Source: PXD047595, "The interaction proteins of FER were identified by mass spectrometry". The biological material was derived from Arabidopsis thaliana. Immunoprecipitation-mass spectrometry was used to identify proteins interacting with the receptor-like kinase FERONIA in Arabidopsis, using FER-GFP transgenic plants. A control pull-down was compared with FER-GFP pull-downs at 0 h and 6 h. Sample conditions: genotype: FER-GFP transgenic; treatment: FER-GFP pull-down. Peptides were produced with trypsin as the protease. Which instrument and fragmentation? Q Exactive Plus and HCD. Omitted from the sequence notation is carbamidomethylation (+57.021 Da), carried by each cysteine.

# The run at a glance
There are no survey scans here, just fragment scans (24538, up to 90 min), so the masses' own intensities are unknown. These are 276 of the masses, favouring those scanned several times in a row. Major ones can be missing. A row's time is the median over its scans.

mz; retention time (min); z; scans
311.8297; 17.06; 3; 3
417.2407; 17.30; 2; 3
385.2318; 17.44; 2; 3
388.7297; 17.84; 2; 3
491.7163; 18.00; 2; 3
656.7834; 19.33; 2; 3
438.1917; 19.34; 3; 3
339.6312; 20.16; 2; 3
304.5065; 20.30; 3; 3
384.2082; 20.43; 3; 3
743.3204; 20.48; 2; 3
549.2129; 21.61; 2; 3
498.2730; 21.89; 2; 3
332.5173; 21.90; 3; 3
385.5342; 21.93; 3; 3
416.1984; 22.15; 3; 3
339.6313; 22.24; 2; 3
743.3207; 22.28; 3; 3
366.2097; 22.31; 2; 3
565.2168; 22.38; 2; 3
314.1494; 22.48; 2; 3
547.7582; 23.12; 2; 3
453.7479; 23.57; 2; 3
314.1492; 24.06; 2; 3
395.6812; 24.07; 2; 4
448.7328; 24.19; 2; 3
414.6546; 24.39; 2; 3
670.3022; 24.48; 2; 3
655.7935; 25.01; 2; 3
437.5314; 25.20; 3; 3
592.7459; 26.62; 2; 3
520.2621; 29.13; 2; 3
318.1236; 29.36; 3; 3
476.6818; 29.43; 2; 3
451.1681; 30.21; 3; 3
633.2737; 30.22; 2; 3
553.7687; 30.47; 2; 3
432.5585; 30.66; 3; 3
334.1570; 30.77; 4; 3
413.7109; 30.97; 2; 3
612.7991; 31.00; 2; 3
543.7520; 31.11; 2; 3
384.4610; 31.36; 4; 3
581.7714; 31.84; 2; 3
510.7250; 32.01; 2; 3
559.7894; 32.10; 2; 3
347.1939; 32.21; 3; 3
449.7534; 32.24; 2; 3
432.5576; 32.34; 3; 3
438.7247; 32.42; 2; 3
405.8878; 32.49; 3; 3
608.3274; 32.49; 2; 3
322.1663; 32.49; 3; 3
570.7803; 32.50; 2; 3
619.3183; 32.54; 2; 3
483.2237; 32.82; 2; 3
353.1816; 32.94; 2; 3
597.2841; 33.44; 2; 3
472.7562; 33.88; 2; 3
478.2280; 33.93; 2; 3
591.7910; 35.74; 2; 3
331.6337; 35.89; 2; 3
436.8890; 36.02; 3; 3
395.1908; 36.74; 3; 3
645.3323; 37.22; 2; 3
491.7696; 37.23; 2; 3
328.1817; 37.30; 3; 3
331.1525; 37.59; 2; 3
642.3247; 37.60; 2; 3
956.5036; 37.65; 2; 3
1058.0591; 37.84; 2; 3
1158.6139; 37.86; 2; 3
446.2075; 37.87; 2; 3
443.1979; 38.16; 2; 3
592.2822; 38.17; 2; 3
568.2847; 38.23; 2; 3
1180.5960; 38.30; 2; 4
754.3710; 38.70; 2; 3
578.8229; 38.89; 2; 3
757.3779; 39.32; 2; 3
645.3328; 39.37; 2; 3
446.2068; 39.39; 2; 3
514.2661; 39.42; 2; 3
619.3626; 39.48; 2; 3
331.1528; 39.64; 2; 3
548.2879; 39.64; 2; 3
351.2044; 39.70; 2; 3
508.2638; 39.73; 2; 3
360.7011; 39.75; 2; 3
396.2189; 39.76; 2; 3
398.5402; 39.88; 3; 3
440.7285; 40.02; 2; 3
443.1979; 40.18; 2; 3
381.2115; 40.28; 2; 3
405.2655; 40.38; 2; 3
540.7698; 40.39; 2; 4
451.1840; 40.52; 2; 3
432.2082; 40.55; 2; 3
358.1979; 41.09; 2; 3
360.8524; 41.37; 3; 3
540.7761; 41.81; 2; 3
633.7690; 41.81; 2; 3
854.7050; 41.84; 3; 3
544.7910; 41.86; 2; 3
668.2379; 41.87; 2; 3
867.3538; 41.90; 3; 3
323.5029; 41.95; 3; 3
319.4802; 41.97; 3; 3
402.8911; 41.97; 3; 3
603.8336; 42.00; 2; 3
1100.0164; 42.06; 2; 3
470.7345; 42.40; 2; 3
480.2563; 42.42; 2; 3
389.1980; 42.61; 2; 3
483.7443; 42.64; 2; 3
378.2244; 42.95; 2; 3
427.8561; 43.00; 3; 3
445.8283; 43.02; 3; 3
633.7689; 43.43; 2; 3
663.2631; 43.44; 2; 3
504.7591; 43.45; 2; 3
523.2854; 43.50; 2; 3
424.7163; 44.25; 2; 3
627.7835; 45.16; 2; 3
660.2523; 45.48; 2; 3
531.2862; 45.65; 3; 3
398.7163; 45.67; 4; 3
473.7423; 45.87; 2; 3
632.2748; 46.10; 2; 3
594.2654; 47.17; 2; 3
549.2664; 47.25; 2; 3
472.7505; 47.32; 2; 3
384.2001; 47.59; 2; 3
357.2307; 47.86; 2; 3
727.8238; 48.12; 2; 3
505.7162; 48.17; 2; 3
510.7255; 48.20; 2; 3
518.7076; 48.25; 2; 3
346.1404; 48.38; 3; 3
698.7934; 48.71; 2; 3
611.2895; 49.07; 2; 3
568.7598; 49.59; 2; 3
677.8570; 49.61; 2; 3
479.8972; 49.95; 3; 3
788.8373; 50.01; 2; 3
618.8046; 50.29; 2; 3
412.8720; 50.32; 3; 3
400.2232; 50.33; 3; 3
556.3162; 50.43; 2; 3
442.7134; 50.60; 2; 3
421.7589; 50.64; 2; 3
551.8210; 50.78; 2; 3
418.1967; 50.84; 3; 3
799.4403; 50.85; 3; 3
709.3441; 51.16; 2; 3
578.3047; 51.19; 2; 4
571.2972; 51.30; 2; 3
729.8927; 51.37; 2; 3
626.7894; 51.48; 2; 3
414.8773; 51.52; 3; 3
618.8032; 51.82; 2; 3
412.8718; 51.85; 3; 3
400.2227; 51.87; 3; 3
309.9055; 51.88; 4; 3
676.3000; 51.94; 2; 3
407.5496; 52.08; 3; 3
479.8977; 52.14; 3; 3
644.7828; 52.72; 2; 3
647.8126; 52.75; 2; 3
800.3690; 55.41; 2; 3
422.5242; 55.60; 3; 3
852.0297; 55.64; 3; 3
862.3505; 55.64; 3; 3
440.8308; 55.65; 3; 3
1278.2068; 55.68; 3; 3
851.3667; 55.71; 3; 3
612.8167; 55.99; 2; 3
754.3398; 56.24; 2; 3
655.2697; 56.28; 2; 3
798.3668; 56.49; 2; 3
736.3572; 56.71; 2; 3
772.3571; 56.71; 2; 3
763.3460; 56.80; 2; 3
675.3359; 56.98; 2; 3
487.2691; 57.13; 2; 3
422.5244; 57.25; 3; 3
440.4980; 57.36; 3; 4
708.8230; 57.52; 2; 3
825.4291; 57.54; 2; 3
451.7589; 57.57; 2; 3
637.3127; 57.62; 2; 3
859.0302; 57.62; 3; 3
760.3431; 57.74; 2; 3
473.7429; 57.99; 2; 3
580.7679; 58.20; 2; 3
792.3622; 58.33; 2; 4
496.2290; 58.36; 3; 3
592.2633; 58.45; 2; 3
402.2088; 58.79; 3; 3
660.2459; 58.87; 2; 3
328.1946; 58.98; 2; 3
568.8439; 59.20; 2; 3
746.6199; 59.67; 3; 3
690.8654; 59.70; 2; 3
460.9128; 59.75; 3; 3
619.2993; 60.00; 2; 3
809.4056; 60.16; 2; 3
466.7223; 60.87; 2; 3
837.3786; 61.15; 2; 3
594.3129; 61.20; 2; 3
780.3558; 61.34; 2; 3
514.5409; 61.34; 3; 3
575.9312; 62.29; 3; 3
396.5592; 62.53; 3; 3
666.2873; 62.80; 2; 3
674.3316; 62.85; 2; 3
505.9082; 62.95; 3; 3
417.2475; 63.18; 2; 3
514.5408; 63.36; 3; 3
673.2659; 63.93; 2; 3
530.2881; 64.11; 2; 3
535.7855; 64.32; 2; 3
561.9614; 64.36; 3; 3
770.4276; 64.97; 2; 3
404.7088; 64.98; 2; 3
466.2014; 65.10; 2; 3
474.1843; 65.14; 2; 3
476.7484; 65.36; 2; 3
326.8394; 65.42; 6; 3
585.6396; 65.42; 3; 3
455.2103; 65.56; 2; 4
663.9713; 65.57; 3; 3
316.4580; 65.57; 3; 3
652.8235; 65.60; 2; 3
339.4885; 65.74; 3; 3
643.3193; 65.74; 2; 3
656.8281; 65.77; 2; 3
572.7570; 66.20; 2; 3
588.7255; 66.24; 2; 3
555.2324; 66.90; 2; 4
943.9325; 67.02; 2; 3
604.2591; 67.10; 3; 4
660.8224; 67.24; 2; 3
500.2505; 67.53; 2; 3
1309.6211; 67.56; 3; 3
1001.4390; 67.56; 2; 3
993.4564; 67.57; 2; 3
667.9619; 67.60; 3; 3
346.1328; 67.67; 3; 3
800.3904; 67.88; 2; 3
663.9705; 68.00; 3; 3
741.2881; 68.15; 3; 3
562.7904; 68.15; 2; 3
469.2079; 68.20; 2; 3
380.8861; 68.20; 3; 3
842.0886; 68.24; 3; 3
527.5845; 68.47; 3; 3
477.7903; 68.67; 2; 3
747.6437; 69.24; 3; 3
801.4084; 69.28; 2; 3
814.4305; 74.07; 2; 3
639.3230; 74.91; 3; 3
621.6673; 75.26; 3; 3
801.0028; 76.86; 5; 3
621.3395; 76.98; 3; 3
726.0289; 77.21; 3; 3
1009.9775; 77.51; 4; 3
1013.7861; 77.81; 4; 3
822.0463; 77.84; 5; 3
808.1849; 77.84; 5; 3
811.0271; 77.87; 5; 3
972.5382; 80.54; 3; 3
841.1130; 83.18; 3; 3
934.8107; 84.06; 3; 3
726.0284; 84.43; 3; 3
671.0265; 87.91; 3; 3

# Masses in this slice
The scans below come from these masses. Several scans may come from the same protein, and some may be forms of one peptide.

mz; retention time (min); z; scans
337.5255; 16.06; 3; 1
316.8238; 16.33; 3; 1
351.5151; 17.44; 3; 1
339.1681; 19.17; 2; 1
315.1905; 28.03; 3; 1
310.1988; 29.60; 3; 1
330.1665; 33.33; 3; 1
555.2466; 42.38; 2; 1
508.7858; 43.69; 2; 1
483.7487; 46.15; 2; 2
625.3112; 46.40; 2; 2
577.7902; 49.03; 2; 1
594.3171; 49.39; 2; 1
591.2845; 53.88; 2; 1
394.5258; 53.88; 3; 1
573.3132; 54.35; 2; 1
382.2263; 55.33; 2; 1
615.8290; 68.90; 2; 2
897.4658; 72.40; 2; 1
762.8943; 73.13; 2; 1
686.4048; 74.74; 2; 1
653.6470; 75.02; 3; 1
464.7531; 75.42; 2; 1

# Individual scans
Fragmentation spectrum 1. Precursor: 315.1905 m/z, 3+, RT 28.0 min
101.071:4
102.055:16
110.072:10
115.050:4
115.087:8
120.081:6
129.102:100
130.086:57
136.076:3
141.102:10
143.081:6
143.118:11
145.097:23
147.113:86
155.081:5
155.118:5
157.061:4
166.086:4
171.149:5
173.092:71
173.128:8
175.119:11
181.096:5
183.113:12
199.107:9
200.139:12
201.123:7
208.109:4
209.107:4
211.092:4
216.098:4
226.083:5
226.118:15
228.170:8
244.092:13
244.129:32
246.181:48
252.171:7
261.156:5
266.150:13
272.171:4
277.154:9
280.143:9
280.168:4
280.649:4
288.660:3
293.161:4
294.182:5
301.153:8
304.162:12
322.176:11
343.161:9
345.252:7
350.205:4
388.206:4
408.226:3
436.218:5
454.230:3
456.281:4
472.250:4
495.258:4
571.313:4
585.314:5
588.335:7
Putative peptide: NLKNEVVK, probability 98%
Fragment assignments: y1 at 147.113, y2 at 246.181, y3 at 345.252, y3^2 at 173.128, y5 at 588.335, y1-H2O at 129.102, y1-NH3 at 130.086, y2-H2O at 228.170, y4-H2O at 456.281, y5-NH3 at 571.313, y6-NH3^2 at 350.205, a2 at 200.139, NEV internal at 343.161, E immonium at 102.055

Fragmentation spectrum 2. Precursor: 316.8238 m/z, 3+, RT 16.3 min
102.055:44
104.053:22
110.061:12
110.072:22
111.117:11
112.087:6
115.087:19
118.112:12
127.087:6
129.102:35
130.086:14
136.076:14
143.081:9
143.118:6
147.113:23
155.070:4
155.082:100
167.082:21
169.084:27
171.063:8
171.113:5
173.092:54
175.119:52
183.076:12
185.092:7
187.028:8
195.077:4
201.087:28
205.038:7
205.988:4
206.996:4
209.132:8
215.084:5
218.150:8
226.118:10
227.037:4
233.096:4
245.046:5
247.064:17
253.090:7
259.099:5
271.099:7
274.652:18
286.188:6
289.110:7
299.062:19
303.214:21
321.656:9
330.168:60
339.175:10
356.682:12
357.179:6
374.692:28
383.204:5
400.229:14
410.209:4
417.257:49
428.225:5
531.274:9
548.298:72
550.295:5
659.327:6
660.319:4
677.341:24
Putative peptide: EAAEMNKR, probability 99%
Fragment assignments: y1 at 175.119, y2 at 303.214, y3 at 417.257, y3^2 at 209.132, y4 at 548.298, y4^2 at 274.652, y5 at 677.341, y5^2 at 339.175, y6^2 at 374.692, y7^2 at 410.209, b2 at 201.087, y2-NH3 at 286.188, y3-NH3 at 400.229, y4-NH3 at 531.274, y5-H2O at 659.327, y5-NH3 at 660.319, y5-H2O^2 at 330.168, b2-H2O at 183.076, a1 at 102.055, a2 at 173.092, AA-CO internal at 115.087, AA internal at 143.081, M immonium at 104.053, R-NH3 immonium at 112.087

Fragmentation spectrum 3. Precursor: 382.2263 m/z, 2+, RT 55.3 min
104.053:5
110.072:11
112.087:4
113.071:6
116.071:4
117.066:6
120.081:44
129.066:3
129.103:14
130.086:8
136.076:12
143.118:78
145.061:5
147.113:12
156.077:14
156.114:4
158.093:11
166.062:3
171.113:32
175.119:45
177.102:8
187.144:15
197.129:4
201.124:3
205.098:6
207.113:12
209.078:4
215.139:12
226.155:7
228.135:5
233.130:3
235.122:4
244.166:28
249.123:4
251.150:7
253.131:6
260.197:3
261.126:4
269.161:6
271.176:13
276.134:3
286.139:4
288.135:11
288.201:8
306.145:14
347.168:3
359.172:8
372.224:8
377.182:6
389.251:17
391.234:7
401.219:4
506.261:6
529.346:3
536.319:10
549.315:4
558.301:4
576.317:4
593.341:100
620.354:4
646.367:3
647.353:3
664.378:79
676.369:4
Putative peptide: VAGFTIR, probability 99%
Fragment assignments: y1 at 175.119, y2 at 288.201, y3 at 389.251, y4 at 536.319, y5 at 593.341, y6 at 664.378, b2 at 171.113, b3 at 228.135, y1-NH3 at 158.093, y2-NH3 at 271.176, y3-NH3 at 372.224, y5-NH3 at 576.317, y6-H2O at 646.367, y6-NH3 at 647.353, a2 at 143.118, AG internal at 129.066, GF-CO internal at 177.102, TI-CO internal at 187.144, TI-H2O internal at 197.129, GF internal at 205.098, TI internal at 215.139, FT internal at 249.123, AGF internal at 276.134, GFT-H2O internal at 288.135, GFT internal at 306.145, AGFT internal at 377.182, R-NH3 immonium at 112.087, F immonium at 120.081

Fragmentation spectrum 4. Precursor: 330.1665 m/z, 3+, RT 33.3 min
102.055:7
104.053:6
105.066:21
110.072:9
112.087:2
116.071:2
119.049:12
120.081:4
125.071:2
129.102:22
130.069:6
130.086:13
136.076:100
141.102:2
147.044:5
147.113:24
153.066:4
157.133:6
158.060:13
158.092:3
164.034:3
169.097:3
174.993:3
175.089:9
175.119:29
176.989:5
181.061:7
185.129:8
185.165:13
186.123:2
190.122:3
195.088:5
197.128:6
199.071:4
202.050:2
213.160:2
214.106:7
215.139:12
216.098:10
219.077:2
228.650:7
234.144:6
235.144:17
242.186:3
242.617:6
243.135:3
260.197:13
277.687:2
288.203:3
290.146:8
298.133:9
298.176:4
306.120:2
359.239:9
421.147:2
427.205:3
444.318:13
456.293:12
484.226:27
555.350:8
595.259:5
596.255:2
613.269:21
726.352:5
Putative peptide: YVLEGHDR, probability 99%
Fragment assignments: y1 at 175.119, y2 at 290.146, y3 at 427.205, y3^2 at 214.106, y4 at 484.226, y4^2 at 242.617, y5 at 613.269, y6 at 726.352, y1-NH3 at 158.092, y5-H2O at 595.259, y5-H2O^2 at 298.133, a2 at 235.144, VL-CO internal at 185.165, GH internal at 195.088, VL internal at 213.160, LE-CO internal at 215.139, LE internal at 243.135, E immonium at 102.055, H immonium at 110.072, R-NH3 immonium at 112.087, Y immonium at 136.076

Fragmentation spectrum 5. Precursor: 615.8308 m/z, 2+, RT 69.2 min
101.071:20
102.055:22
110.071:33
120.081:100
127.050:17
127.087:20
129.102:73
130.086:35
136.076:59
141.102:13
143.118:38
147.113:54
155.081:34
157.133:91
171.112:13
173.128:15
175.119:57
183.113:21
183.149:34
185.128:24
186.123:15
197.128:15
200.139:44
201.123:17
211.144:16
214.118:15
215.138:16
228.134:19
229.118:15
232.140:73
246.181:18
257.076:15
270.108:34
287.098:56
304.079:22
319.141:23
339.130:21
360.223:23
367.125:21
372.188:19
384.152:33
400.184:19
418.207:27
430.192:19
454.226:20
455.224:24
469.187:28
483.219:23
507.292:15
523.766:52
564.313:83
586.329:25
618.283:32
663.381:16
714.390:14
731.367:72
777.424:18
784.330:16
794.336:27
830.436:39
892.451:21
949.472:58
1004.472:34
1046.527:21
Putative peptide: ALPGDNVGFNVK, probability 90%
Fragment assignments: y1 at 147.113, y2 at 246.181, y3 at 360.223, y4 at 507.292, y5 at 564.313, y6 at 663.381, y7 at 777.424, y8 at 892.451, y9 at 949.472, y10 at 1046.527, y10^2 at 523.766, b2 at 185.128, b5 at 454.226, y1-H2O at 129.102, y1-NH3 at 130.086, a2 at 157.133, PGD internal at 270.108, GDN internal at 287.098, GFN internal at 319.141, PGDN internal at 384.152, NVGF internal at 418.207, PGDNV internal at 483.219, F immonium at 120.081

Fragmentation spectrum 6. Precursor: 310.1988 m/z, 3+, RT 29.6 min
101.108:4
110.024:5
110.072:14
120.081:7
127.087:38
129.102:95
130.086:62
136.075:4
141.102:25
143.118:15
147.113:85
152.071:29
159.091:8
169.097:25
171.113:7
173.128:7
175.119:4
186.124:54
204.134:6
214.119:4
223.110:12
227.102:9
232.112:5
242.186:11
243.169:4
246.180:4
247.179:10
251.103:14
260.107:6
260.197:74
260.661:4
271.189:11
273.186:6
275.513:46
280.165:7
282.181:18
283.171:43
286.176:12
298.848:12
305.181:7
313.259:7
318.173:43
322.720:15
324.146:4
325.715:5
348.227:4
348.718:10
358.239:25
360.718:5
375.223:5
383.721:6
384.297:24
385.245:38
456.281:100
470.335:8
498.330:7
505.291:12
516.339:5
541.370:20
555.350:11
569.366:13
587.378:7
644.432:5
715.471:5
Putative peptide: NVAVK[+42.0470]DLK, probability 90%
Fragment assignments: y1 at 147.113, y2 at 260.197, y3 at 375.223, y4^2 at 273.186, y5 at 644.432, y5^2 at 322.720, y6 at 715.471, y6^2 at 358.239, b2 at 214.119, y1-H2O at 129.102, y1-NH3 at 130.086, y2-H2O at 242.186, y2-NH3 at 243.169, a2 at 186.124, VK[+42.0470]D internal at 385.245, AVK[+42.0470]D internal at 456.281, VK[+42.0470]DL internal at 498.330, K immonium at 101.108

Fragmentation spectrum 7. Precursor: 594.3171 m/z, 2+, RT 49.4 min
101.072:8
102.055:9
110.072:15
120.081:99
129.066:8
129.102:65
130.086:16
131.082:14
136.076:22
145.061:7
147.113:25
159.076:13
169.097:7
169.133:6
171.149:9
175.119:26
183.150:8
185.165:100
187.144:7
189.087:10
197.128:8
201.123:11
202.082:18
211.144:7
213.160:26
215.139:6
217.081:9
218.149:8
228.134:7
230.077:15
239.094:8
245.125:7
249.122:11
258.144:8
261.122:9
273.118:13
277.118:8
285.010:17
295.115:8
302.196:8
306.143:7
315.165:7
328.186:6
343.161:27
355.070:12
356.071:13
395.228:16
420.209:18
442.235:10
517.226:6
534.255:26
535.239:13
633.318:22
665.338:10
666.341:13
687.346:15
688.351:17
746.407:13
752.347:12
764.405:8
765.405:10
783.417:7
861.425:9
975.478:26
Putative peptide: VINDLVNGSEK, probability 99%
Fragment assignments: y1 at 147.113, y4 at 420.209, y5 at 534.255, y6 at 633.318, y7 at 746.407, y8 at 861.425, y9 at 975.478, b2 at 213.160, b4 at 442.235, y1-H2O at 129.102, y1-NH3 at 130.086, y2-H2O at 258.144, y5-NH3 at 517.226, a2 at 185.165, DLV internal at 328.186, IND internal at 343.161, E immonium at 102.055

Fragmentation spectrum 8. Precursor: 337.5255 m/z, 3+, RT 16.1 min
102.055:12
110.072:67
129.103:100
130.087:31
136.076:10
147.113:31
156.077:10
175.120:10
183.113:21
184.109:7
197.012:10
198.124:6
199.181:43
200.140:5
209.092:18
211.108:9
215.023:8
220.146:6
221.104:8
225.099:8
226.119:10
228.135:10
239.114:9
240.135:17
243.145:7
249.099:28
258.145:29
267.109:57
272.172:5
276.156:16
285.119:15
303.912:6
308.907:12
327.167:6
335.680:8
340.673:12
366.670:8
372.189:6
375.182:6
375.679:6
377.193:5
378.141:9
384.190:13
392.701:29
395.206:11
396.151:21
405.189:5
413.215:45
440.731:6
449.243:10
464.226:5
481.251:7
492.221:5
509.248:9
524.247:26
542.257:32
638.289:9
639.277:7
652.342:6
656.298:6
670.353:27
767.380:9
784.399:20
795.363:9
Putative peptide: LLNKEHEK, probability 99%
Fragment assignments: y1 at 147.113, y2 at 276.156, y3 at 413.215, y4 at 542.257, y5 at 670.353, y5^2 at 335.680, y6 at 784.399, y6^2 at 392.701, y7^2 at 449.243, y1-H2O at 129.103, y1-NH3 at 130.087, y2-H2O at 258.145, y3-H2O at 395.206, y4-H2O at 524.247, y5-H2O at 652.342, y5-NH3^2 at 327.167, y6-NH3^2 at 384.190, y7-NH3^2 at 440.731, a2 at 199.181, LN-CO internal at 200.140, LN internal at 228.135, EH-CO internal at 239.114, NK internal at 243.145, EH-H2O internal at 249.099, EH internal at 267.109, NKE internal at 372.189, EHE-H2O internal at 378.141, EHE internal at 396.151, NKEH internal at 509.248, E immonium at 102.055, H immonium at 110.072

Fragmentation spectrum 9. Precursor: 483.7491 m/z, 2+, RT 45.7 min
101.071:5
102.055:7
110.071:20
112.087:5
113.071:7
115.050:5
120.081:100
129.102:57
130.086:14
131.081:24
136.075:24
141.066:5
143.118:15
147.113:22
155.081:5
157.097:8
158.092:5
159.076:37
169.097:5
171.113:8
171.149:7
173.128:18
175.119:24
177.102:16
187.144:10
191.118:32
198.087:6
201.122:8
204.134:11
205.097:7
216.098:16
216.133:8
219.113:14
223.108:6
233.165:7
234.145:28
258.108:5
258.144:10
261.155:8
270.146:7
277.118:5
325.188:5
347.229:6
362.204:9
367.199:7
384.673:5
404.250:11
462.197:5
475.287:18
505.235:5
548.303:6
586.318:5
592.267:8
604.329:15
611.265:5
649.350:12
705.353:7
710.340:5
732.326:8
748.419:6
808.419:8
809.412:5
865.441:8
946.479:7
Putative peptide: TGGFEAGISK, probability 99%
Fragment assignments: y1 at 147.113, y2 at 234.145, y3 at 347.229, y4 at 404.250, y5 at 475.287, y6 at 604.329, y8 at 808.419, y9 at 865.441, b2 at 159.076, b3 at 216.098, y1-H2O at 129.102, y1-NH3 at 130.086, y2-H2O at 216.133, y6-H2O at 586.318, y7-H2O^2 at 367.199, b2-H2O at 141.066, b3-H2O at 198.087, a2 at 131.081, GG internal at 115.050, GI-CO internal at 143.118, GI internal at 171.113, IS-CO internal at 173.128, GF-CO internal at 177.102, IS internal at 201.122, GF internal at 205.097, EAG internal at 258.108, GIS internal at 258.144, FE internal at 277.118, E immonium at 102.055, F immonium at 120.081

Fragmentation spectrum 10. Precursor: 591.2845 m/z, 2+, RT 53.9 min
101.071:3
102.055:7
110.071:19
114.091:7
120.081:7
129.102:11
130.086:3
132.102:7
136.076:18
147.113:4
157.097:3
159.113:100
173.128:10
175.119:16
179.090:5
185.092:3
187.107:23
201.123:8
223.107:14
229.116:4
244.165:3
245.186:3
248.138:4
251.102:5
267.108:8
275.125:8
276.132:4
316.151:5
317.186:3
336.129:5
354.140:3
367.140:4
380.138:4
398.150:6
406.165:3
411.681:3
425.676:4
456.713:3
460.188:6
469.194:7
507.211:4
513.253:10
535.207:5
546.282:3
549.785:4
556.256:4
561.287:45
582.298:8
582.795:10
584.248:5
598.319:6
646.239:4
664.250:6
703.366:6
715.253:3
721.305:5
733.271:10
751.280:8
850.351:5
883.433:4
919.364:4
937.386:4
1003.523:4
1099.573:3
Putative peptide: SVEMHHESLL, probability 99%
Fragment assignments: y1 at 132.102, y2 at 245.186, y5 at 598.319, b2 at 187.107, b3 at 316.151, b5 at 584.248, b6 at 721.305, b7 at 850.351, b7^2 at 425.676, b8 at 937.386, b8^2 at 469.194, y1-H2O at 114.091, b8-H2O at 919.364, b8-H2O^2 at 460.188, a2 at 159.113, a5 at 556.256, HES-H2O internal at 336.129, HES internal at 354.140, EMH-H2O internal at 380.138, EMH internal at 398.150, MHH internal at 406.165, EMHH internal at 535.207, E immonium at 102.055, H immonium at 110.071

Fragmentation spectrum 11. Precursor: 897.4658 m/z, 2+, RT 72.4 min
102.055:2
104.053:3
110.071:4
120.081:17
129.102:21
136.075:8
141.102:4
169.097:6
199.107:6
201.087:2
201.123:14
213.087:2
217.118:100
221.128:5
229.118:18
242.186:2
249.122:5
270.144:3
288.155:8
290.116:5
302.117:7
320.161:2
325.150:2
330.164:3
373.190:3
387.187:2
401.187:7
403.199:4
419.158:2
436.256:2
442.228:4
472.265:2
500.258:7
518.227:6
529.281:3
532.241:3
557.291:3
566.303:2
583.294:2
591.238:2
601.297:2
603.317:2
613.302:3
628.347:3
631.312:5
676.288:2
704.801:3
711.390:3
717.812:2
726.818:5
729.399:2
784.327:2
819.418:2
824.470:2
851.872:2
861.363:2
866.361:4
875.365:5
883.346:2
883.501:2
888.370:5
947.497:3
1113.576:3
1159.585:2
Putative peptide: VETGMIKPGM[+15.9949]VVTFAPT, probability 90%; else VETGMIKP[+15.9949]GMVVTFAPT, probability 5%
Fragment assignments (first sequence): y2 at 217.118, y3 at 288.155, b2 at 229.118, b3 at 330.164, b4 at 387.187, b5 at 518.227, b6 at 631.312, b11 at 1159.585, y1-H2O at 102.055, y2-H2O at 199.107, y3-H2O at 270.144, b6-H2O at 613.302, a2 at 201.123, a6 at 603.317, AP-CO internal at 141.102, AP internal at 169.097, TF-CO internal at 221.128, IK internal at 242.186, TF internal at 249.122, TGM internal at 290.116, PGM[+15.9949] internal at 302.117, TFA internal at 320.161, PGM[+15.9949]V internal at 401.187, TGMI internal at 403.199, ETGM internal at 419.158, PGM[+15.9949]VVT internal at 601.297, M immonium at 104.053, F immonium at 120.081

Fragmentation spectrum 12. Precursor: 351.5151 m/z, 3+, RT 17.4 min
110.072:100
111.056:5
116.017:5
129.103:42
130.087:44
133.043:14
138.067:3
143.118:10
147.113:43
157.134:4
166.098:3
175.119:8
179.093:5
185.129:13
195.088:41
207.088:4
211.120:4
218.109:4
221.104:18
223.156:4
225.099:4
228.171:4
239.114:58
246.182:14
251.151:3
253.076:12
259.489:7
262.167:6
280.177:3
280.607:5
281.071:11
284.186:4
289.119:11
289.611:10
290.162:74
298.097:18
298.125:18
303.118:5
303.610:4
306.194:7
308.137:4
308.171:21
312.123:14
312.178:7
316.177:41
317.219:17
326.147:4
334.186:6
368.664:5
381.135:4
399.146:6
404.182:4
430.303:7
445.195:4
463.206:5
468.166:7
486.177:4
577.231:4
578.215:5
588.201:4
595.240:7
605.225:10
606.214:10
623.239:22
Putative peptide: CHTSHIAVK, probability 99%
Fragment assignments: y1 at 147.113, y2 at 246.182, y3 at 317.219, y4 at 430.303, y5^2 at 284.186, b2 at 298.097, b3 at 399.146, b4 at 486.177, b5 at 623.239, b5^2 at 312.123, b6^2 at 368.664, b7^2 at 404.182, y1-H2O at 129.103, y1-NH3 at 130.087, y2-H2O at 228.171, b3-H2O at 381.135, b4-H2O at 468.166, b5-H2O at 605.225, b5-H2O^2 at 303.118, a1 at 133.043, a5 at 595.240, HTS-H2O internal at 308.137, HTS internal at 326.147, HTSH internal at 463.206, H immonium at 110.072

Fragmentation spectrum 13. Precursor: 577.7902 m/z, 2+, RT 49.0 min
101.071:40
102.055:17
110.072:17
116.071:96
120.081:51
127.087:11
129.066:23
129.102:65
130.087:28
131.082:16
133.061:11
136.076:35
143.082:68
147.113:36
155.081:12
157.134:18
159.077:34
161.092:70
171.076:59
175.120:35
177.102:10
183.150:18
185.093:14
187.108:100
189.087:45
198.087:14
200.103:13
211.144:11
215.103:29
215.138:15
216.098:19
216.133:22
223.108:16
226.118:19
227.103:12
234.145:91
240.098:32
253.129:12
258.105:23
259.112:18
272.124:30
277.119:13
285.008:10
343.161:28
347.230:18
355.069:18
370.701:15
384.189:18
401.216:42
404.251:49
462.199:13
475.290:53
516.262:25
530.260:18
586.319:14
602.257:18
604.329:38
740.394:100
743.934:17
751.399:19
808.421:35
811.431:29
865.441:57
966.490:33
Against scan 9, this peptide measures about 188.08 Da heavier. The peaks in common include scan 9's y1, y2, y3, y4, y5, y6, y8 and y9.
Putative peptide: STTGGFEAGISK, probability 99%
Fragment assignments: y1 at 147.113, y2 at 234.145, y3 at 347.230, y4 at 404.251, y5 at 475.290, y6 at 604.329, y7 at 751.399, y8 at 808.421, y9 at 865.441, y10 at 966.490, b2 at 189.087, y1-H2O at 129.102, y1-NH3 at 130.087, y2-H2O at 216.133, y6-H2O at 586.319, b2-H2O at 171.076, b3-H2O at 272.124, a2 at 161.092, TGG-H2O internal at 198.087, TGG internal at 216.098, E immonium at 102.055, F immonium at 120.081

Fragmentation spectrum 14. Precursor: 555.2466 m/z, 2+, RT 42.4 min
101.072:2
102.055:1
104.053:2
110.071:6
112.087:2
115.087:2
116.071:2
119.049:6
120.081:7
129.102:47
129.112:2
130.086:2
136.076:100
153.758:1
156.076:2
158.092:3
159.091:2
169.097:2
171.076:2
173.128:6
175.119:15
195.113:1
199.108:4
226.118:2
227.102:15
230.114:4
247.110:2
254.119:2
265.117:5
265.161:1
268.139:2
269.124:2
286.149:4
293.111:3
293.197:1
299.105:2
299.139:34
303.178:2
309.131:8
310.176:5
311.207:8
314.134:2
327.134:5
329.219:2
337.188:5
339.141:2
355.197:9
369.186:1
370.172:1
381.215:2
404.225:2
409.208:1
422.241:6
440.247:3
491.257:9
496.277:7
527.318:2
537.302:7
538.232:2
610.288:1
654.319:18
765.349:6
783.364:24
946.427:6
Putative peptide: YYEYSTQR, probability 99%
Fragment assignments: y1 at 175.119, y2 at 303.178, y3 at 404.225, y4 at 491.257, y5 at 654.319, y6 at 783.364, y7 at 946.427, b2 at 327.134, y1-NH3 at 158.092, y2-NH3 at 286.149, y6-H2O at 765.349, a2 at 299.139, TQ internal at 230.114, YE-CO internal at 265.117, YE internal at 293.111, Q immonium at 101.072, E immonium at 102.055, R-NH3 immonium at 112.087, R immonium at 129.112, Y immonium at 136.076

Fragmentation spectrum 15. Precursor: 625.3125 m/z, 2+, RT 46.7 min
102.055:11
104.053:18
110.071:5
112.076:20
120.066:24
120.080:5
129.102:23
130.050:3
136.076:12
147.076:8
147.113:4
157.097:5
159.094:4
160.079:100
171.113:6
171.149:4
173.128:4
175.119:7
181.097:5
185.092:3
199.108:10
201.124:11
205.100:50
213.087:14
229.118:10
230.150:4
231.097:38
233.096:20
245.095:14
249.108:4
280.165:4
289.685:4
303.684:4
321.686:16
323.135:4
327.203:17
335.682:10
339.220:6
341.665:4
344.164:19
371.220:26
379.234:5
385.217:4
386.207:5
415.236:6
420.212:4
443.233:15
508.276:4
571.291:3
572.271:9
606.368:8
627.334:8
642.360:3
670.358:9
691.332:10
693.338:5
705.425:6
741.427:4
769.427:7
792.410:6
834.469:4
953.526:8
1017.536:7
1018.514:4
Putative peptide: MTPTKPM[+15.9949]VVET, probability 30%
Fragment assignments: y1 at 120.066, y2 at 249.108, y6 at 691.332, y9 at 1017.536, b2 at 233.096, y1-H2O at 102.055, y2-H2O at 231.097, y6-CH4SO at 627.334, y9-CH4SO at 953.526, a2 at 205.100, PTK internal at 327.203, PM[+15.9949]V internal at 344.164, PM[+15.9949]VV internal at 443.233, PTKPM[+15.9949] internal at 571.291, PTKPM[+15.9949]V internal at 670.358, M immonium at 104.053

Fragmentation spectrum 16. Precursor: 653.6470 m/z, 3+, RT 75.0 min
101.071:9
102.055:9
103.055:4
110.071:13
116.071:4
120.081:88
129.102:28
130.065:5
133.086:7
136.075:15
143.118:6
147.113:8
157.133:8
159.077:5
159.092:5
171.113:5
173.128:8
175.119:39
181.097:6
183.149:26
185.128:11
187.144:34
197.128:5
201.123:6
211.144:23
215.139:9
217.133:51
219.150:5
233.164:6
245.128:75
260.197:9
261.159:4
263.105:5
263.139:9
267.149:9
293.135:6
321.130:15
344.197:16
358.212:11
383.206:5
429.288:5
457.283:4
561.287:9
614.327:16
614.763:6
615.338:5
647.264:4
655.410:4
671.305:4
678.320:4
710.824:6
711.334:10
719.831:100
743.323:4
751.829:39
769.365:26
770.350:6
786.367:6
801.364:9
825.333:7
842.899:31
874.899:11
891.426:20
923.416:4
Putative peptide: IPFVPISGFEGDNM[+15.9949]IER + a sodium ion in place of a proton (+21.982 Da) (site open), probability 40%
Fragment assignments: y1 at 175.119, y5 at 678.320, y13^2 at 751.829, y14^2 at 801.364, y15^2 at 874.899, y16^2 at 923.416, b2 at 211.144, b3 at 358.212, b4 at 457.283, y5-CH4SO at 614.327, y7-CH4SO at 786.367, y13-CH4SO^2 at 719.831, y13-NH3^2 at 743.323, y14-CH4SO^2 at 769.365, y15-CH4SO^2 at 842.899, y16-CH4SO^2 at 891.426, a2 at 183.149, a4 at 429.288, PFV internal at 344.197, E immonium at 102.055, F immonium at 120.081

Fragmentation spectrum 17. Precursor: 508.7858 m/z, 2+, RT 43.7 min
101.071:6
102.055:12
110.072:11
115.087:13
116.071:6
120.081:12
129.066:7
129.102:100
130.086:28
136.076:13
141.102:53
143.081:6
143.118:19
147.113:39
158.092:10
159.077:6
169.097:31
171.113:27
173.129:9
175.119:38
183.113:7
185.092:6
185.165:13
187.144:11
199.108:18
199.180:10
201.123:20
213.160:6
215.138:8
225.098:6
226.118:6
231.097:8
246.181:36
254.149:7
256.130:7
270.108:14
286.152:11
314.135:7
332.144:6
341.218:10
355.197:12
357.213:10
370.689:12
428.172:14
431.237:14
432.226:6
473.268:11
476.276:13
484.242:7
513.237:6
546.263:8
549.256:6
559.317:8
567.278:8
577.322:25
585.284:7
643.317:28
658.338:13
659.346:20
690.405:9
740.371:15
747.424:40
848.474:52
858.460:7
Putative peptide: APTGLTTEVK, probability 99%
Fragment assignments: y1 at 147.113, y2 at 246.181, y4 at 476.276, y5 at 577.322, y6 at 690.405, y7 at 747.424, y8 at 848.474, y9^2 at 473.268, b2 at 169.097, y1-H2O at 129.102, y1-NH3 at 130.086, y3-H2O at 357.213, y5-H2O at 559.317, a2 at 141.102, PTG internal at 256.130, TTE-H2O internal at 314.135, TTE internal at 332.144, E immonium at 102.055

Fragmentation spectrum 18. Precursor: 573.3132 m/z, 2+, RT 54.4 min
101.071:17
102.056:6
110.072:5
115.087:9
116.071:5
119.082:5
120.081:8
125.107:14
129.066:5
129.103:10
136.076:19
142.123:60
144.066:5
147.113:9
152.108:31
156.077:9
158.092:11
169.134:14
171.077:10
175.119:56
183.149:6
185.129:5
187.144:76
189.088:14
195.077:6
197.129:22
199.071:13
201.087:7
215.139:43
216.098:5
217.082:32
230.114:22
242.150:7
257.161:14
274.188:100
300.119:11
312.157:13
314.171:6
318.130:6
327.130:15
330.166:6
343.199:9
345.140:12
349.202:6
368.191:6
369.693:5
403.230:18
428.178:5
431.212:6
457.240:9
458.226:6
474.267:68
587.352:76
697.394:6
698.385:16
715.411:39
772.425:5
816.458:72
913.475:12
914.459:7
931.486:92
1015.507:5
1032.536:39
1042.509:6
Putative peptide: LTDTQLAEVR, probability 99%
Fragment assignments: y1 at 175.119, y2 at 274.188, y3 at 403.230, y4 at 474.267, y5 at 587.352, y6 at 715.411, y7 at 816.458, y8 at 931.486, y9 at 1032.536, b2 at 215.139, b3 at 330.166, b4 at 431.212, y1-NH3 at 158.092, y2-NH3 at 257.161, y4-NH3 at 457.240, y6-H2O at 697.394, y6-NH3 at 698.385, y6-H2O^2 at 349.202, y8-H2O at 913.475, y8-NH3 at 914.459, y9-NH3 at 1015.507, b2-H2O at 197.129, b3-H2O at 312.157, a2 at 187.144, LA internal at 185.129, TD-CO internal at 189.088, TD-H2O internal at 199.071, AE internal at 201.087, TD internal at 217.082, TQ internal at 230.114, QL internal at 242.150, TDT-H2O internal at 300.119, LAE internal at 314.171, TDT internal at 318.130, DTQ-H2O internal at 327.130, TQL internal at 343.199, DTQ internal at 345.140, DTQL internal at 458.226, Q immonium at 101.071, E immonium at 102.056

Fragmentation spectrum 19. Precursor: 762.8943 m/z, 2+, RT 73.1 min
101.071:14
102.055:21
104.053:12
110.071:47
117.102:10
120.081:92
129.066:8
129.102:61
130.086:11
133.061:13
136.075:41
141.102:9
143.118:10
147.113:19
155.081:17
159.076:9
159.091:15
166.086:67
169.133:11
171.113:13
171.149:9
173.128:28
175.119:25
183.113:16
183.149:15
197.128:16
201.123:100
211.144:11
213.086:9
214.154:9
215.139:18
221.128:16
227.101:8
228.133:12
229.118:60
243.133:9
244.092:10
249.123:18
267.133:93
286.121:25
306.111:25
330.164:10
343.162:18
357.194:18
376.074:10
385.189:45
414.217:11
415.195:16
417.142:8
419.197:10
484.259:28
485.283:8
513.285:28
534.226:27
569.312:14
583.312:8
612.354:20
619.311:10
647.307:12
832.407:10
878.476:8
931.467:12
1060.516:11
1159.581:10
Compared with scan 11, this peptide measures about 269.14 Da lighter. The peaks in common include scan 11's b2, b3 and b11.
Putative peptide: VETGM[+15.9949]IKPGMVVTF, probability 99%
Fragment assignments: y1 at 166.086, y2 at 267.133, y8 at 878.476, b2 at 229.118, b3 at 330.164, b5 at 534.226, b6 at 647.307, b10 at 1060.516, b11 at 1159.581, y2-H2O at 249.123, a2 at 201.123, a6 at 619.311, PGM internal at 286.121, TGM[+15.9949] internal at 306.111, PGMV internal at 385.189, KPGM internal at 414.217, TGM[+15.9949]I internal at 419.197, PGMVV internal at 484.259, E immonium at 102.055, M immonium at 104.053, F immonium at 120.081

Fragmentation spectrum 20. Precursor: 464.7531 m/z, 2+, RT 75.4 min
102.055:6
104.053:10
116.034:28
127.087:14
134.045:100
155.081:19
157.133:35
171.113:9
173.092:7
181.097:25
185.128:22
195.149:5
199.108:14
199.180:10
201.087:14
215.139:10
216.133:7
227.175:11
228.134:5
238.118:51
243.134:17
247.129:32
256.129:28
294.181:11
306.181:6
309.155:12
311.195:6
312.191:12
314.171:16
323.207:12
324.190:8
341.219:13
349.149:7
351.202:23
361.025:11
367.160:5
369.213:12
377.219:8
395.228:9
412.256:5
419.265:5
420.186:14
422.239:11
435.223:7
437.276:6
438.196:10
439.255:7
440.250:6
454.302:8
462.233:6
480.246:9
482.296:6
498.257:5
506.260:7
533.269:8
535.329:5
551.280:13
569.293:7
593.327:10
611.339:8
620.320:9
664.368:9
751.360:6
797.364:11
Putative peptide: GPTLLEALD, probability 99%
Fragment assignments: y1 at 134.045, y2 at 247.129, b2 at 155.081, b3 at 256.129, b4 at 369.213, b5 at 482.296, b6 at 611.339, y1-H2O at 116.034, b3-H2O at 238.118, b4-H2O at 351.202, b6-H2O at 593.327, b7-H2O at 664.368, a2 at 127.087, a3 at 228.134, a4 at 341.219, a5 at 454.302, AL-CO internal at 157.133, PT-CO internal at 171.113, EA-CO internal at 173.092, PT-H2O internal at 181.097, AL internal at 185.128, PT internal at 199.108, LL-CO internal at 199.180, EA internal at 201.087, TL internal at 215.139, LL internal at 227.175, LE internal at 243.134, PTL-H2O internal at 294.181, PTL internal at 312.191, LEA internal at 314.171, E immonium at 102.055

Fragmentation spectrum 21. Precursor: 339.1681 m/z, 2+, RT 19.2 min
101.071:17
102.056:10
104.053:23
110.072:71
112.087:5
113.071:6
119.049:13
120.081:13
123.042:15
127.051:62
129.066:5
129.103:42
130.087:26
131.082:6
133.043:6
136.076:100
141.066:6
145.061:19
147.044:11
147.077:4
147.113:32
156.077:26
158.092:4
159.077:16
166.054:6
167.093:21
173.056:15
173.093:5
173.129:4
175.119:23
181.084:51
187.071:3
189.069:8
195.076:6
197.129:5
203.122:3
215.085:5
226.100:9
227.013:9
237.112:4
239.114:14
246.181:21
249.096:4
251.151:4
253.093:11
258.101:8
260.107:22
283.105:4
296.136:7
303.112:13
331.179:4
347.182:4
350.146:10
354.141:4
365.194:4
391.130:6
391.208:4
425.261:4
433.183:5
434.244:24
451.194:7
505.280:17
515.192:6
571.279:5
Putative peptide: GDAGMVK, probability 90%
Fragment assignments: y1 at 147.113, y2 at 246.181, y4 at 434.244, y5 at 505.280, b2 at 173.056, y1-H2O at 129.103, y1-NH3 at 130.087, b4-H2O at 283.105, a2 at 145.061, M immonium at 104.053

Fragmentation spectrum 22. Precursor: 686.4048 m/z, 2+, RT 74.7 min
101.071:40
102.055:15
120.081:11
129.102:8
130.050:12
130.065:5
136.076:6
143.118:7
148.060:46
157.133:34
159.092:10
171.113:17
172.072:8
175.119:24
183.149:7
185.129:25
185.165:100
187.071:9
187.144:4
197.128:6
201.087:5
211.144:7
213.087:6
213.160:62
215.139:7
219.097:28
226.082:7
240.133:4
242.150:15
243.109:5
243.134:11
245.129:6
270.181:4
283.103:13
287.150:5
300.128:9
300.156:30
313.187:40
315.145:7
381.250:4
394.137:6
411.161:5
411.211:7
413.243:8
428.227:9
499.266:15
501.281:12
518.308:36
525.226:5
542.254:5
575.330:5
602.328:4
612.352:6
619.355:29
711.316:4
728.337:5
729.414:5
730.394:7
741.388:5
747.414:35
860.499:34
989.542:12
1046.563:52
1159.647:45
Putative peptide: LVLGELQTPFVR, probability 99%
Fragment assignments: y1 at 175.119, y4 at 518.308, y5 at 619.355, y6 at 747.414, y7 at 860.499, y8 at 989.542, y9 at 1046.563, y10 at 1159.647, b2 at 213.160, y4-NH3 at 501.281, y5-NH3 at 602.328, y6-NH3 at 730.394, a2 at 185.165, LG-CO internal at 143.118, LG internal at 171.113, GE internal at 187.071, EL-CO internal at 215.139, LQ internal at 242.150, EL internal at 243.134, PF internal at 245.129, VLG internal at 270.181, LGE internal at 300.156, Q immonium at 101.071, E immonium at 102.055, F immonium at 120.081

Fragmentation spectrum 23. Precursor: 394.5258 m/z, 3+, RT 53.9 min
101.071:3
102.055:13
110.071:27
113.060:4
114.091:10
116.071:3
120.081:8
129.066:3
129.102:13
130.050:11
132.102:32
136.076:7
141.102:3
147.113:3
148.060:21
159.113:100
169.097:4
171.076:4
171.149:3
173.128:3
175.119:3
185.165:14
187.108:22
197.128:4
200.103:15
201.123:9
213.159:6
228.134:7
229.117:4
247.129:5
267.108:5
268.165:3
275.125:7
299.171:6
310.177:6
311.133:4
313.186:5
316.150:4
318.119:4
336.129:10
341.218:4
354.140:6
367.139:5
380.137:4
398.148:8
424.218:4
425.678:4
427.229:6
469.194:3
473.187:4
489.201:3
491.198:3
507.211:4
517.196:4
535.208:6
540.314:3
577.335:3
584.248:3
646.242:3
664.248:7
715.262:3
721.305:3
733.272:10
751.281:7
The same neutral mass as scan 10, in a different charge state and at about the same time. The peaks in common include scan 10's b2, b3, b5, b6, b7^2, b8^2 and y1.
Putative peptide: SVEMHHESLL, probability 99%
Fragment assignments: y1 at 132.102, b2 at 187.108, b3 at 316.150, b5 at 584.248, b6 at 721.305, b7^2 at 425.678, b8^2 at 469.194, y1-H2O at 114.091, b2-H2O at 169.097, a2 at 159.113, HES-H2O internal at 336.129, HES internal at 354.140, EMH-H2O internal at 380.137, EMH internal at 398.148, HHES internal at 491.198, EMHH internal at 535.208, E immonium at 102.055, H immonium at 110.071

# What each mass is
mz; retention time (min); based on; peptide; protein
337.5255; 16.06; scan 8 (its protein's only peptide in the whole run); LLNKEHEK; RPN8A (or a close relative) (rests on one peptide)
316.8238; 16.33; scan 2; EAAEMNKR; A1
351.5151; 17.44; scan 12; CHTSHIAVK; A1
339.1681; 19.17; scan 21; GDAGMVK; A1
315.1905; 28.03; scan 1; NLKNEVVK; At1g62020 (or a close relative)
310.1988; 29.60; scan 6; NVAVK[+42.0470]DLK; A1
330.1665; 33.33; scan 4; YVLEGHDR; At1g62020 (or a close relative)
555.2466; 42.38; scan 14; YYEYSTQR; At1g62020
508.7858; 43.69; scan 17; APTGLTTEVK; A1
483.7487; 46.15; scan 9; TGGFEAGISK; A1
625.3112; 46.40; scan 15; MTPTKPM[+15.9949]VVET (only a guess); A1, if the peptide is right
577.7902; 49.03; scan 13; STTGGFEAGISK; A1
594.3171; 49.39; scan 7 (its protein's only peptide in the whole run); VINDLVNGSEK; PER30 (rests on one peptide)
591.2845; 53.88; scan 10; SVEMHHESLL; A1
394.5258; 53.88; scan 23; SVEMHHESLL; A1
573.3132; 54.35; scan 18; LTDTQLAEVR; ATPD
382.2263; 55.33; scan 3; VAGFTIR; ATPD
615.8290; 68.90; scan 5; ALPGDNVGFNVK; A1
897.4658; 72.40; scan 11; VETGMIKPGM[+15.9949]VVTFAPT (site uncertain); A1
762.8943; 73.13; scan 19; VETGM[+15.9949]IKPGMVVTF; A1
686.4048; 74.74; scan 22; LVLGELQTPFVR; At1g62020 (or a close relative)
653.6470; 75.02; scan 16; IPFVPISGFEGDNM[+15.9949]IER and a sodium ion in place of a proton (+21.982 Da), position not fixed by the fragments (only a guess); A1, if the peptide is right
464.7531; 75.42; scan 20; GPTLLEALD; A1

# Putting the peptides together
- Scans 1, 4, 14 and 22: 4 peptides of Coatomer subunit alpha-1 (At1g62020, Q94A40). These scans cover residues 198-205, 342-349, 440-447 and 483-494 of its 1216 residues. 3 of the peptides could also come from a close relative.
- Scans 2, 5, 6, 9, 10, 11, 12, 13, 17, 19, 20, 21 and 23: 12 peptides of Elongation factor 1-alpha 1 (A1, P0DH99). These scans cover residues 45-52, 118-129, 213-221, 255-288, 290-309, 351-359 and 385-391 of its 449 residues. Scans 15 and 16 may belong here too.
- Scans 3 and 18: 2 peptides of ATP synthase subunit delta, chloroplastic (ATPD, Q9SSS9). These scans cover residues 149-158 and 195-201 of its 234 residues.